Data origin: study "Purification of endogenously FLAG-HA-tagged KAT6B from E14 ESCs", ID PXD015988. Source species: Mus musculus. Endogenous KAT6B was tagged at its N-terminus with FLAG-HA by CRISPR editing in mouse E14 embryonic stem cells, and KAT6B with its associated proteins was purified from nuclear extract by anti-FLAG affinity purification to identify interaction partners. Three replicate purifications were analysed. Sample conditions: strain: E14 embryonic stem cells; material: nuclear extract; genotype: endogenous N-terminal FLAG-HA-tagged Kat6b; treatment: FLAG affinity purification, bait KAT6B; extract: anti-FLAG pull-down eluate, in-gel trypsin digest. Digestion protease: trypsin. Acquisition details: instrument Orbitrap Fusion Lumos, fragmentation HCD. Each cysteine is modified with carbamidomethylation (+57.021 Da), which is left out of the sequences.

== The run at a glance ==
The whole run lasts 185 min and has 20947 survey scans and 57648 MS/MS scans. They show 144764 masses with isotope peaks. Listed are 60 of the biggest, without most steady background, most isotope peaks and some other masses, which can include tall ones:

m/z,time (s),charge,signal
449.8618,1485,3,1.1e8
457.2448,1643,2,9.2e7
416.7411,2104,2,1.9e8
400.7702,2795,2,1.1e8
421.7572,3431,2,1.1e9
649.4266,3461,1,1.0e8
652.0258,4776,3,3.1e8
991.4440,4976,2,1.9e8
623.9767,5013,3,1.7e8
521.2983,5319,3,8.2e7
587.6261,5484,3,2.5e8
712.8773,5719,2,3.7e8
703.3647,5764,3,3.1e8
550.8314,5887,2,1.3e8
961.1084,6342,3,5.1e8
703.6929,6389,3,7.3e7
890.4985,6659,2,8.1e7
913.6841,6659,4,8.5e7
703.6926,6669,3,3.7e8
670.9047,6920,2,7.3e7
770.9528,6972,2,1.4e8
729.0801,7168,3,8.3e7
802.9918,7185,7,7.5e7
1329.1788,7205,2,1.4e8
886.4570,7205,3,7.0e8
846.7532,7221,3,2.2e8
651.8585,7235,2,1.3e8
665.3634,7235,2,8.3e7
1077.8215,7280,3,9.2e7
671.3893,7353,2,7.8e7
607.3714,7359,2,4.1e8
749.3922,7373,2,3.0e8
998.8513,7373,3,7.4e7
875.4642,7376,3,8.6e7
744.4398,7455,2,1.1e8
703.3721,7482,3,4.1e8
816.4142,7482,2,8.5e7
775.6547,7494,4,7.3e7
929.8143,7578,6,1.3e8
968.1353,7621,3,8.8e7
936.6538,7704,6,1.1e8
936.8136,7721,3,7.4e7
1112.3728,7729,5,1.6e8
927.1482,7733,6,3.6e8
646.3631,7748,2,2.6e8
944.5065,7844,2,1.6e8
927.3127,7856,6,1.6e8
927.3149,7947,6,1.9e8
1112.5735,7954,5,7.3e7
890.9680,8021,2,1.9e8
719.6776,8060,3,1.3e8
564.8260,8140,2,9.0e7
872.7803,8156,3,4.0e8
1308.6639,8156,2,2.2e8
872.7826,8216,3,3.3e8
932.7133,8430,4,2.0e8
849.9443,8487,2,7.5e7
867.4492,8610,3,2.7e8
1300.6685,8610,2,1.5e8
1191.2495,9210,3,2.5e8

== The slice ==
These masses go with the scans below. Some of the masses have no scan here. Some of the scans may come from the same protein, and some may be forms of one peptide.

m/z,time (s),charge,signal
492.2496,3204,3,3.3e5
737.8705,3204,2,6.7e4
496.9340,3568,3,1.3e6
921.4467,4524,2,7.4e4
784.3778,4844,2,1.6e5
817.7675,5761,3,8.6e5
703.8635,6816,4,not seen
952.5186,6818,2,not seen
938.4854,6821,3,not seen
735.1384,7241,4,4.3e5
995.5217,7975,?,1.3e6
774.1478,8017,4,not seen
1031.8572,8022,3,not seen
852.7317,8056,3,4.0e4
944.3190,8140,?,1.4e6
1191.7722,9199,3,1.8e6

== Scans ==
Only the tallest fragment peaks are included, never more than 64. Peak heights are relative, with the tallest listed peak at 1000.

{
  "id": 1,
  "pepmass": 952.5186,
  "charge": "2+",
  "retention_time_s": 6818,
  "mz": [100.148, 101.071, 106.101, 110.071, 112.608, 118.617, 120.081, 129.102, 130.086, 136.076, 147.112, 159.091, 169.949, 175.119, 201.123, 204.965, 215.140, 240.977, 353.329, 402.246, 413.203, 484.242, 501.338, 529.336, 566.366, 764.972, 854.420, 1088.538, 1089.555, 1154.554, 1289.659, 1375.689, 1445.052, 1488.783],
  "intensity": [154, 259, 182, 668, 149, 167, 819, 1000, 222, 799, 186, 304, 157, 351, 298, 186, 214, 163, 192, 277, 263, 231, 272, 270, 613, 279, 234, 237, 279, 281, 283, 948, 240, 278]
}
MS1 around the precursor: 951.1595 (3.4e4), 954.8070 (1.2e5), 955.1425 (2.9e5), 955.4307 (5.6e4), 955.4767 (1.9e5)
Best match: KSSLISSLEEEVSILNR
Posterior probability: 90%
Close rivals: none
Matched peaks:
m/z 175.119: y1
m/z 402.246: y3
m/z 501.338: a5
m/z 529.336: b5
m/z 1088.538: y9
m/z 1375.689: y12
m/z 1488.783: y13

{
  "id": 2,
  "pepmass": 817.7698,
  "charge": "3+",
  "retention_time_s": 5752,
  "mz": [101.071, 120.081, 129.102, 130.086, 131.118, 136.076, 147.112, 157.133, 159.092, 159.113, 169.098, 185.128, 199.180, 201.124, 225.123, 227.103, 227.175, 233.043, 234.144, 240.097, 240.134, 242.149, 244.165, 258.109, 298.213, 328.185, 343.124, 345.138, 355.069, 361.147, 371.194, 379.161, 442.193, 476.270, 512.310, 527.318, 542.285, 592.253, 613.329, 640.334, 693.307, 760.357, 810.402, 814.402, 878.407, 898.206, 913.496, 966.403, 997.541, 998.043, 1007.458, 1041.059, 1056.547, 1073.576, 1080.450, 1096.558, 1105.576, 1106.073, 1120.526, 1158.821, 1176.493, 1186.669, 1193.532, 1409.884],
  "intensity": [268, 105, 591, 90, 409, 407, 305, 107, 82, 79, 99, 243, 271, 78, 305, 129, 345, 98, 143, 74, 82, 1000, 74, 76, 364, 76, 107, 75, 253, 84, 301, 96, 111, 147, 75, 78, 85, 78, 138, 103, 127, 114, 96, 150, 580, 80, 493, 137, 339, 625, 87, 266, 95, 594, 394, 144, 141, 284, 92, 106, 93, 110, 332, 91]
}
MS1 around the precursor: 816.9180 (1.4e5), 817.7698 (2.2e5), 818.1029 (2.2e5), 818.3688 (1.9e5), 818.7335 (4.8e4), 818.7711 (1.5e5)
Best match: LQESPAPEKGEVLGDALQLDTLK
Posterior probability: 90%
Close rivals: none
Matched peaks:
m/z 101.071: imm. Q
m/z 129.102: y1-H2O
m/z 130.086: y1-NH3
m/z 147.112: y1
m/z 225.123: b2-NH3
m/z 242.149: b2
m/z 345.138: QES internal
m/z 371.194: b3
m/z 442.193: QESP internal
m/z 476.270: y4
m/z 913.496: y17^2
m/z 997.541: y19^2
m/z 998.043: y19^2+i
m/z 1041.059: y20^2
m/z 1056.547: y10-NH3
m/z 1073.576: y10
m/z 1096.558: b21^2
m/z 1105.576: y21^2
m/z 1106.073: y21^2+i
m/z 1186.669: y11

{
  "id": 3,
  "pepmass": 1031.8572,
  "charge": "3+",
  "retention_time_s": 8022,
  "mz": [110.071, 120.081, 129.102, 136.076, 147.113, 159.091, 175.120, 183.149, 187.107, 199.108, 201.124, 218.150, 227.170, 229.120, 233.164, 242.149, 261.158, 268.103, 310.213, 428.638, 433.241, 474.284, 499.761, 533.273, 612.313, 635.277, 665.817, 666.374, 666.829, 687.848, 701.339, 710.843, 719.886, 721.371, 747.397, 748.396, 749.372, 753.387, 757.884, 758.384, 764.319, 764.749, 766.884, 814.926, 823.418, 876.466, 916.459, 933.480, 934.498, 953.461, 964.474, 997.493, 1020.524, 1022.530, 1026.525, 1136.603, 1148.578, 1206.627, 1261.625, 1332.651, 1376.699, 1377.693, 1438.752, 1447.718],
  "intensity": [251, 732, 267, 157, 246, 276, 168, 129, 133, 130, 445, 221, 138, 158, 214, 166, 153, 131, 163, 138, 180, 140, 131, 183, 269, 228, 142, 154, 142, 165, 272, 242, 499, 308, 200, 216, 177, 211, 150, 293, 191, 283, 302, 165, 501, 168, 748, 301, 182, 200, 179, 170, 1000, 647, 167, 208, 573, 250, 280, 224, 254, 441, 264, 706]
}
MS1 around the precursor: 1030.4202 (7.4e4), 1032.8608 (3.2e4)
Best match: SRFEDEKQQLASLIADLQSSVSNLSQAK selected as M+1
Posterior probability: 90%
Close rivals: none
Matched peaks:
m/z 120.081: imm. F
m/z 129.102: y1-H2O
m/z 147.113: y1
m/z 187.107: SV internal
m/z 201.124: y2-NH3
m/z 218.150: y2
m/z 229.120: DL internal
m/z 242.149: QL internal
m/z 433.241: y4
m/z 635.277: b5
m/z 666.829: b11^2
m/z 701.339: b12-H2O^2
m/z 747.397: y7
m/z 748.396: y7+i
m/z 757.884: b13-H2O^2
m/z 758.384: b13-H2O^2+i
m/z 764.319: b6
m/z 766.884: b13^2
m/z 916.459: b16^2
m/z 1020.524: y10
m/z 1148.578: y11
m/z 1261.625: b10
m/z 1332.651: b11
m/z 1376.699: y13
m/z 1377.693: y13+i

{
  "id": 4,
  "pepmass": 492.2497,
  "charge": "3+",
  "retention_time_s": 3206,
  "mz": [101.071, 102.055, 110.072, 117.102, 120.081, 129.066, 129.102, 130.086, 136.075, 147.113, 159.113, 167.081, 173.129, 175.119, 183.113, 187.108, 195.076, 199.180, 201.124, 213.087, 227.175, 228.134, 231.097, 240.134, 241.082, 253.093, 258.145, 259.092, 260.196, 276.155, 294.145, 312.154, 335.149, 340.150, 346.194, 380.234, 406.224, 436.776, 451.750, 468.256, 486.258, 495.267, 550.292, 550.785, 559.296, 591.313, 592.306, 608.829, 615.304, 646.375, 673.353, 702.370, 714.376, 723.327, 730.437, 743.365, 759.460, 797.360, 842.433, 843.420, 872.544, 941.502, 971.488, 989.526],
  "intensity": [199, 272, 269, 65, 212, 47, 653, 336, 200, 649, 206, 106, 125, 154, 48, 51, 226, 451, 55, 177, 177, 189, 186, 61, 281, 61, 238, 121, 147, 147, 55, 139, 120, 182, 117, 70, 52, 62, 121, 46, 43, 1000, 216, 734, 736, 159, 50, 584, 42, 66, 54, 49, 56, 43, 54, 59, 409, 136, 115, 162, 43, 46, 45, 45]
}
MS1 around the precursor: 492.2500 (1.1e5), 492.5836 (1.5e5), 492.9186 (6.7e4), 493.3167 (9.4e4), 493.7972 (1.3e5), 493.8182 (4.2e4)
Best match: EEVQSLREEVEK
Posterior probability: 99%
Close rivals: none
Matched peaks:
m/z 101.071: imm. Q
m/z 102.055: a1
m/z 129.102: y1-H2O
m/z 130.086: y1-NH3
m/z 147.113: y1
m/z 173.129: SL-CO internal
m/z 183.113: SL-H2O internal
m/z 201.124: SL internal
m/z 228.134: VQ internal
m/z 231.097: a2
m/z 241.082: b2-H2O
m/z 258.145: y2-H2O
m/z 259.092: b2
m/z 276.155: y2
m/z 340.150: b3-H2O
m/z 406.224: y10^3
m/z 451.750: y7^2
m/z 486.258: y4-H2O
m/z 495.267: y8^2
m/z 550.292: y9-H2O^2
m/z 550.785: y9-NH3^2
m/z 559.296: y9^2
m/z 608.829: y10^2
m/z 615.304: y5-H2O
m/z 673.353: y11^2
m/z 842.433: b7
m/z 971.488: b8
m/z 989.526: y8

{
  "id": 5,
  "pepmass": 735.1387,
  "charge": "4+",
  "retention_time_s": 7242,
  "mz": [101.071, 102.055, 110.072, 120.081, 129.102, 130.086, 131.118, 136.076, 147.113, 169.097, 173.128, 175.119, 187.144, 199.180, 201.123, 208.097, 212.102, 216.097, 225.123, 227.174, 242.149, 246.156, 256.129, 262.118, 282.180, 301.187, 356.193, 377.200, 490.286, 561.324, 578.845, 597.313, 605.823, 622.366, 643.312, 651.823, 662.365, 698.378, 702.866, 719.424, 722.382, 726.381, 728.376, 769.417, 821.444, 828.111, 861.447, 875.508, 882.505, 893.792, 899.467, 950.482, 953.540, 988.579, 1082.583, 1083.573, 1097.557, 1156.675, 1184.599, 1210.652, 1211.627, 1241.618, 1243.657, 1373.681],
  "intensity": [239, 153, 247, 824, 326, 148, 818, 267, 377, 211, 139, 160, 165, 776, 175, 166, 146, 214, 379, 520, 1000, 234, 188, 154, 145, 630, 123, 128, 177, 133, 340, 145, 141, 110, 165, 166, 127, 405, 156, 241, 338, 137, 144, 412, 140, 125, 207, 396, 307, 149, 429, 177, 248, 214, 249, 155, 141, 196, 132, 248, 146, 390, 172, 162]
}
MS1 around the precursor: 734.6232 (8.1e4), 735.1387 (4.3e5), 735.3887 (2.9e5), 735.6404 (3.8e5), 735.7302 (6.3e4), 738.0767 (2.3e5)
Best match: LQNTLNEQRVEFAALQEALAHALTEK
Posterior probability: 99%
Close rivals: none
Matched peaks:
m/z 101.071: imm. Q
m/z 102.055: imm. E
m/z 110.072: imm. H
m/z 120.081: imm. F
m/z 129.102: y1-H2O
m/z 130.086: y1-NH3
m/z 147.113: y1
m/z 216.097: NT internal
m/z 225.123: b2-NH3
m/z 242.149: b2
m/z 356.193: b3
m/z 377.200: y3
m/z 490.286: y4
m/z 561.324: y5
m/z 597.313: y11-NH3^2
m/z 605.823: y11^2
m/z 662.365: y12^2
m/z 698.378: y6
m/z 769.417: y7
m/z 861.447: y23^3
m/z 882.505: y8
m/z 899.467: y24^3
m/z 953.540: y9
m/z 1082.583: y10
m/z 1097.557: b9
m/z 1184.599: y21^2
m/z 1210.652: y11

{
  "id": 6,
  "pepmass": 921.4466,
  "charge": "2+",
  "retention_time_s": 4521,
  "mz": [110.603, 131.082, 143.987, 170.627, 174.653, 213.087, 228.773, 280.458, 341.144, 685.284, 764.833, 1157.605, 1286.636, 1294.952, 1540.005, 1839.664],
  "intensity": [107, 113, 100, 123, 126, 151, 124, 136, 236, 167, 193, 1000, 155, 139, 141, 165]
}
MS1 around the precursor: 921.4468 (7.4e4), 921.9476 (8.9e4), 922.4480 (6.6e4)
Best match: [Gln->pyro-Glu]-QAASSQEPSELEELRGK
Posterior probability: 60%
Close rivals: none
Matched peaks:
m/z 341.144: b4
m/z 685.284: b7
m/z 1157.605: y10
m/z 1286.636: y11

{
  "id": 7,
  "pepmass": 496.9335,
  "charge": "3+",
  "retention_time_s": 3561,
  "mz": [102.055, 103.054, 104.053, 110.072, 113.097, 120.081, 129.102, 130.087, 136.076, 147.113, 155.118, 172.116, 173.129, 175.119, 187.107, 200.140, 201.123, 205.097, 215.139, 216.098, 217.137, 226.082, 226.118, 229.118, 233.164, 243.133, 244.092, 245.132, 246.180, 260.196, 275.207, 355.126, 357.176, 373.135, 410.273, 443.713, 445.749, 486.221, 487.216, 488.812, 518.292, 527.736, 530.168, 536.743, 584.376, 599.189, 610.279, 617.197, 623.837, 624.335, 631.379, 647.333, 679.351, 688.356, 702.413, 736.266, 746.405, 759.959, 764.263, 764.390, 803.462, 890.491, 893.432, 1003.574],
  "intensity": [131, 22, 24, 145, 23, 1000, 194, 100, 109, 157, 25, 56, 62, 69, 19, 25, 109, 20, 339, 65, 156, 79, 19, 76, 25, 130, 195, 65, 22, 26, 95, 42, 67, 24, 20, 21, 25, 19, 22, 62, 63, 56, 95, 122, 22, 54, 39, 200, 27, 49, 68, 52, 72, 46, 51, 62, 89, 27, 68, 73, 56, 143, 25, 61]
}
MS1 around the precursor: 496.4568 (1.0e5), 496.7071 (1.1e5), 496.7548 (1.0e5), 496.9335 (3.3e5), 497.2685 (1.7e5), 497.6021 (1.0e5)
Best match: LENELSTALQDKK
Posterior probability: 99%
Close rivals: none
Matched peaks:
m/z 102.055: imm. E
m/z 129.102: y1-H2O
m/z 130.087: y1-NH3
m/z 147.113: y1
m/z 187.107: y3-NH3^2
m/z 215.139: a2
m/z 243.133: b2
m/z 275.207: y2
m/z 355.126: ENE-H2O internal
m/z 357.176: b3
m/z 373.135: ENE internal
m/z 445.749: y8^2
m/z 486.221: b4
m/z 518.292: y4
m/z 623.837: y11^2
m/z 631.379: y5
m/z 679.351: y12-H2O^2
m/z 688.356: y12^2
m/z 702.413: y6
m/z 803.462: y7
m/z 890.491: y8
m/z 1003.574: y9

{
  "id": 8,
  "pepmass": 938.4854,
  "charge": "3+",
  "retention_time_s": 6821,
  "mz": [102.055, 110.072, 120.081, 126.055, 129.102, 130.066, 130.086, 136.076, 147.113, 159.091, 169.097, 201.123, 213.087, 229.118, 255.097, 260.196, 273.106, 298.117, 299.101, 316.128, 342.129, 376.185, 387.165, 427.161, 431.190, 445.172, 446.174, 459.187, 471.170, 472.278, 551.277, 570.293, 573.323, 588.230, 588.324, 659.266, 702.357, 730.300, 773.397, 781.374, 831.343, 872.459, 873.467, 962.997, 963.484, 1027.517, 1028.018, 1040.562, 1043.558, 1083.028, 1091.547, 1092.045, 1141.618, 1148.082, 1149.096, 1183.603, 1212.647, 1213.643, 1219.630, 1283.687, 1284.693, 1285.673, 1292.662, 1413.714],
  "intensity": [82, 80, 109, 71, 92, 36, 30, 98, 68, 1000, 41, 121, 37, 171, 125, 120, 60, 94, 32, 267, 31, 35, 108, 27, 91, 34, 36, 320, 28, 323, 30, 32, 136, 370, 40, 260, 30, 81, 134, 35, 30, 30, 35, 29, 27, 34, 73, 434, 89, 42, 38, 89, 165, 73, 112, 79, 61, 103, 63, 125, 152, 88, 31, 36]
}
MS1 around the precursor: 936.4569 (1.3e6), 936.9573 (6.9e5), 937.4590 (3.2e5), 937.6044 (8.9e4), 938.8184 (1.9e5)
Best match: VEFAALQEALAHALTEKEGTDQELAK selected as M+1
Posterior probability: 90%
Close rivals: none
Matched peaks:
m/z 102.055: imm. E
m/z 110.072: imm. H
m/z 120.081: imm. F
m/z 129.102: y1-H2O
m/z 130.086: y1-NH3
m/z 147.113: y1
m/z 201.123: a2
m/z 229.118: b2
m/z 376.185: b3
m/z 551.277: y10-NH3^2
m/z 588.324: y5
m/z 962.997: y18^2
m/z 1027.517: y19^2
m/z 1028.018: y19^2+i
m/z 1083.028: y20-NH3^2
m/z 1091.547: y20^2
m/z 1092.045: y20^2+i
m/z 1148.082: y21^2
m/z 1183.603: y22^2
m/z 1292.662: y24^2

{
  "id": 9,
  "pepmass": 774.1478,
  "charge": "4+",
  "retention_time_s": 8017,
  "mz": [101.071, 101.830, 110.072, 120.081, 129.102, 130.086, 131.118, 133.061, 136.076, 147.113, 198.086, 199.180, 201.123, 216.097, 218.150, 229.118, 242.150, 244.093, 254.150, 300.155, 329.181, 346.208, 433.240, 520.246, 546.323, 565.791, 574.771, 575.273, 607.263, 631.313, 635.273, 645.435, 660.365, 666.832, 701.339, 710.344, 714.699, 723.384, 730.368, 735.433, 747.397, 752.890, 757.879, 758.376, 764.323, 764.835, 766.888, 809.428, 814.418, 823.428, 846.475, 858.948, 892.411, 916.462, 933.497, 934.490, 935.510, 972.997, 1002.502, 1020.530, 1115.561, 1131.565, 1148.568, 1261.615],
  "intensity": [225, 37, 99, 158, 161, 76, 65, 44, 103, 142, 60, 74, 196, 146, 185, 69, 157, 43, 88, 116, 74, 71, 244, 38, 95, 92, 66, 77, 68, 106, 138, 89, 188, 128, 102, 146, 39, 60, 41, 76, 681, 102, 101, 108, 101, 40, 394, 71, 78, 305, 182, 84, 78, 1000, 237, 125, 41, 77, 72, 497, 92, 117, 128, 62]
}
Best match: SRFEDEKQQLASLIADLQSSVSNLSQAK selected as M+1
Posterior probability: 90%
Close rivals: SRFEDEKQQLASLIADLQ[Deamidated]SSVSNLSQAK 10%
Matched peaks, assuming the first:
m/z 101.071: imm. Q
m/z 120.081: imm. F
m/z 129.102: y1-H2O
m/z 130.086: y1-NH3
m/z 147.113: y1
m/z 198.086: QS-H2O internal
m/z 201.123: y2-NH3
m/z 216.097: QS internal
m/z 218.150: y2
m/z 229.118: DL internal
m/z 242.150: QL internal
m/z 300.155: IAD internal
m/z 329.181: y3-NH3
m/z 346.208: y3
m/z 433.240: y4
m/z 520.246: b4
m/z 546.323: y5
m/z 565.791: y11-H2O^2
m/z 574.771: b9^2
m/z 575.273: b9^2+i
m/z 631.313: b10^2
m/z 635.273: b5
m/z 660.365: y6
m/z 666.832: b11^2
m/z 701.339: b12-H2O^2
m/z 710.344: b12^2
m/z 730.368: y7-NH3
m/z 747.397: y7
m/z 757.879: b13-H2O^2
m/z 758.376: b13-NH3^2
m/z 764.323: b6
m/z 766.888: b13^2
m/z 814.418: b14-H2O^2
m/z 823.428: b14^2
m/z 846.475: y8
m/z 858.948: b15^2
m/z 892.411: b7
m/z 916.462: b16^2
m/z 933.497: y9
m/z 972.997: b17^2
m/z 1020.530: y10
m/z 1115.561: b20-NH3^2
m/z 1131.565: y11-NH3
m/z 1261.615: b10

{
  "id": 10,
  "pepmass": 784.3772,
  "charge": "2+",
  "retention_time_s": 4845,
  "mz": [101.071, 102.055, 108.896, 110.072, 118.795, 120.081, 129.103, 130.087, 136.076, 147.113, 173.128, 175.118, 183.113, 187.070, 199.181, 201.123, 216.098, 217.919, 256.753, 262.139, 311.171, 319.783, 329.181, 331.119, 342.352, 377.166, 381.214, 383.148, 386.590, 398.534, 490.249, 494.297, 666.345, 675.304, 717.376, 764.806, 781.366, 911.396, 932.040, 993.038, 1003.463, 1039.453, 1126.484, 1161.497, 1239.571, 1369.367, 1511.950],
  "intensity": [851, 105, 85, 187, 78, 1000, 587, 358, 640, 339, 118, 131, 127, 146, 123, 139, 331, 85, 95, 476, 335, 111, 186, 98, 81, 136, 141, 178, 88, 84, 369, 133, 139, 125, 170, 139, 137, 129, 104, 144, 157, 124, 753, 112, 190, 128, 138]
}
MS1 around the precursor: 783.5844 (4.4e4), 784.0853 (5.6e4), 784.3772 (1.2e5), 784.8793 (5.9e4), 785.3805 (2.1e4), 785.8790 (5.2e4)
Best match: ISQLSEEN[Deamidated]GDLSFK
Posterior probability: 99%
Close rivals: none
Matched peaks:
m/z 101.071: imm. Q
m/z 102.055: imm. E
m/z 120.081: imm. F
m/z 129.103: y1-H2O
m/z 130.087: y1-NH3
m/z 147.113: y1
m/z 173.128: a2
m/z 183.113: b2-H2O
m/z 201.123: b2
m/z 216.098: SQ internal
m/z 311.171: b3-H2O
m/z 329.181: b3
m/z 381.214: y3
m/z 494.297: y4
m/z 666.345: y6
m/z 781.366: y7
m/z 1039.453: y9
m/z 1126.484: y10
m/z 1239.571: y11

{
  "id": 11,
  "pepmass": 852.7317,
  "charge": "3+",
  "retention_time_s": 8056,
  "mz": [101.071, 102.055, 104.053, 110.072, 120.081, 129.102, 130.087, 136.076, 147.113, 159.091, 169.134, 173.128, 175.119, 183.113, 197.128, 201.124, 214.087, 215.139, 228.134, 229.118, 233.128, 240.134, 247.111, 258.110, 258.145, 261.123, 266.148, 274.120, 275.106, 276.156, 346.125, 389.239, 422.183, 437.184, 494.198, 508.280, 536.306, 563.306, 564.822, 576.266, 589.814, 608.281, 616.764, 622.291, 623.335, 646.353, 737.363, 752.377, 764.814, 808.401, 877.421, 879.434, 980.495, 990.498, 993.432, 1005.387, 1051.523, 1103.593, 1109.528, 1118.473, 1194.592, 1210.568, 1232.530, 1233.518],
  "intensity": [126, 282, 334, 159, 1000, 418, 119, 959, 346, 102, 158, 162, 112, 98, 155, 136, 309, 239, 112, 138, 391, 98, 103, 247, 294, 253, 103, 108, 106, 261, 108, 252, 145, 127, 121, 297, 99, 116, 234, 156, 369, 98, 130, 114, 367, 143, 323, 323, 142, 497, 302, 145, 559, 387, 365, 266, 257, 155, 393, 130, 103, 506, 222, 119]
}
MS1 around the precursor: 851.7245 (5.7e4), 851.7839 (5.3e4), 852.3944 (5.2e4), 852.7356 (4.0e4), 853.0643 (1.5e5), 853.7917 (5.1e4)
Best match: FM[Oxidation]LDHEESLNLTEDLESFLEK selected as M+1
Posterior probability: 98%
Close rivals: none
Matched peaks:
m/z 102.055: imm. E
m/z 104.053: imm. M
m/z 110.072: imm. H
m/z 120.081: imm. F
m/z 129.102: y1-H2O
m/z 130.087: y1-NH3
m/z 147.113: y1
m/z 258.145: y2-H2O
m/z 276.156: y2
m/z 346.125: EES internal
m/z 389.239: y3
m/z 494.198: b8-H2O^2
m/z 536.306: y4
m/z 616.764: b10^2
m/z 623.335: y5
m/z 752.377: y6
m/z 980.495: y8
m/z 1005.387: b8
m/z 1109.528: y9
m/z 1118.473: b9
m/z 1210.568: y10
m/z 1232.530: b10

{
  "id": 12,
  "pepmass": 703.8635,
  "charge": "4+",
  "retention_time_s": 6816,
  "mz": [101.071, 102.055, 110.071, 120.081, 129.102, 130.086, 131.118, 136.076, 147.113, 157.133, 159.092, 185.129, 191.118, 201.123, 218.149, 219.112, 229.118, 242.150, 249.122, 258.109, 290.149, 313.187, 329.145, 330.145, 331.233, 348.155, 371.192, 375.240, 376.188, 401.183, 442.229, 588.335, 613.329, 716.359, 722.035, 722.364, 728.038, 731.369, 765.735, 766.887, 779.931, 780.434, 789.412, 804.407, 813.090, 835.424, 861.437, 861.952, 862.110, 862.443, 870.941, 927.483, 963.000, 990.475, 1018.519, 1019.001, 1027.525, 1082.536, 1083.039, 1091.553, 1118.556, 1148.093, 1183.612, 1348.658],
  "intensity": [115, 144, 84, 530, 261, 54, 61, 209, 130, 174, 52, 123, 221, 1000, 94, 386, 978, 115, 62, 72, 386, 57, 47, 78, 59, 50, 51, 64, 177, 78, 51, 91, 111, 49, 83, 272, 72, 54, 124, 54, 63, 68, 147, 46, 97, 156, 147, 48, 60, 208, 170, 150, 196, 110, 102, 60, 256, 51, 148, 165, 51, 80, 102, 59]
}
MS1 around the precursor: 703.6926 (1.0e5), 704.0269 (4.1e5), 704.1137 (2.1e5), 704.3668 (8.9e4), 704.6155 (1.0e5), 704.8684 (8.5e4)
Best match: VEFAALQEALAHALTEKEGTDQELAK
Posterior probability: 99%
Close rivals: none
Matched peaks:
m/z 101.071: imm. Q
m/z 102.055: imm. E
m/z 110.071: imm. H
m/z 120.081: imm. F
m/z 129.102: y1-H2O
m/z 130.086: y1-NH3
m/z 147.113: y1
m/z 157.133: AL-CO internal
m/z 185.129: AL internal
m/z 191.118: FA-CO internal
m/z 201.123: a2
m/z 218.149: y2
m/z 219.112: FA internal
m/z 229.118: b2
m/z 242.150: LQ internal
m/z 258.109: QE internal
m/z 290.149: FAA internal
m/z 313.187: ALQ internal
m/z 329.145: QEA internal
m/z 330.145: EFA-H2O internal
m/z 331.233: y3
m/z 348.155: EFA internal
m/z 371.192: LQE internal
m/z 376.188: b3
m/z 442.229: ALQE internal
m/z 588.335: y5
m/z 613.329: b6-H2O
m/z 722.364: y13-H2O^2
m/z 728.038: y20^3
m/z 731.369: y13^2
m/z 765.735: y21^3
m/z 766.887: y14^2
m/z 789.412: y22^3
m/z 804.407: y7
m/z 813.090: y23^3
m/z 835.424: y15^2
m/z 861.437: y8
m/z 862.110: y24^3
m/z 870.941: y16^2
m/z 927.483: y17^2
m/z 963.000: y18^2
m/z 990.475: y9
m/z 1018.519: y19-H2O^2
m/z 1019.001: y19-NH3^2
m/z 1027.525: y19^2
m/z 1083.039: y20-NH3^2
m/z 1091.553: y20^2
m/z 1148.093: y21^2
m/z 1183.612: y22^2
m/z 1348.658: y12

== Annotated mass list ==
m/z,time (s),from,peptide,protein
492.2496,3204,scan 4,EEVQSLREEVEK,Numa1
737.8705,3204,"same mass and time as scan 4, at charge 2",EEVQSLREEVEK,Numa1
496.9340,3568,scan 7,LENELSTALQDKK,Numa1
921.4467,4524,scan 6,[Gln->pyro-Glu]-QAASSQEPSELEELRGK (uncertain),"Numa1, if the peptide is right"
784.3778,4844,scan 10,ISQLSEEN[Deamidated]GDLSFK,Numa1
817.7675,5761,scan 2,LQESPAPEKGEVLGDALQLDTLK,Numa1
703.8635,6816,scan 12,VEFAALQEALAHALTEKEGTDQELAK,Numa1
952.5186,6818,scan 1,KSSLISSLEEEVSILNR,Numa1
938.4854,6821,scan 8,VEFAALQEALAHALTEKEGTDQELAK selected as M+1,Numa1
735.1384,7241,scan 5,LQNTLNEQRVEFAALQEALAHALTEK,Numa1
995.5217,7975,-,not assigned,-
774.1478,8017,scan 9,SRFEDEKQQLASLIADLQSSVSNLSQAK selected as M+1,Numa1
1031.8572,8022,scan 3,SRFEDEKQQLASLIADLQSSVSNLSQAK selected as M+1,Numa1
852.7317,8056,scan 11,FM[Oxidation]LDHEESLNLTEDLESFLEK selected as M+1,Numa1
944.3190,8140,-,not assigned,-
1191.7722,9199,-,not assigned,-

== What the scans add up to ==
- Scans 1, 2, 3, 4, 5, 7, 8, 9, 10, 11 and 12: 9 peptides of Nuclear mitotic apparatus protein 1 (Numa1, E9Q7G0). These scans cover residues 133-153, 311-324, 360-372, 395-417, 453-480, 1021-1055, 1219-1235 and 1288-1299 of its 2094 residues. Scan 6 may belong here too.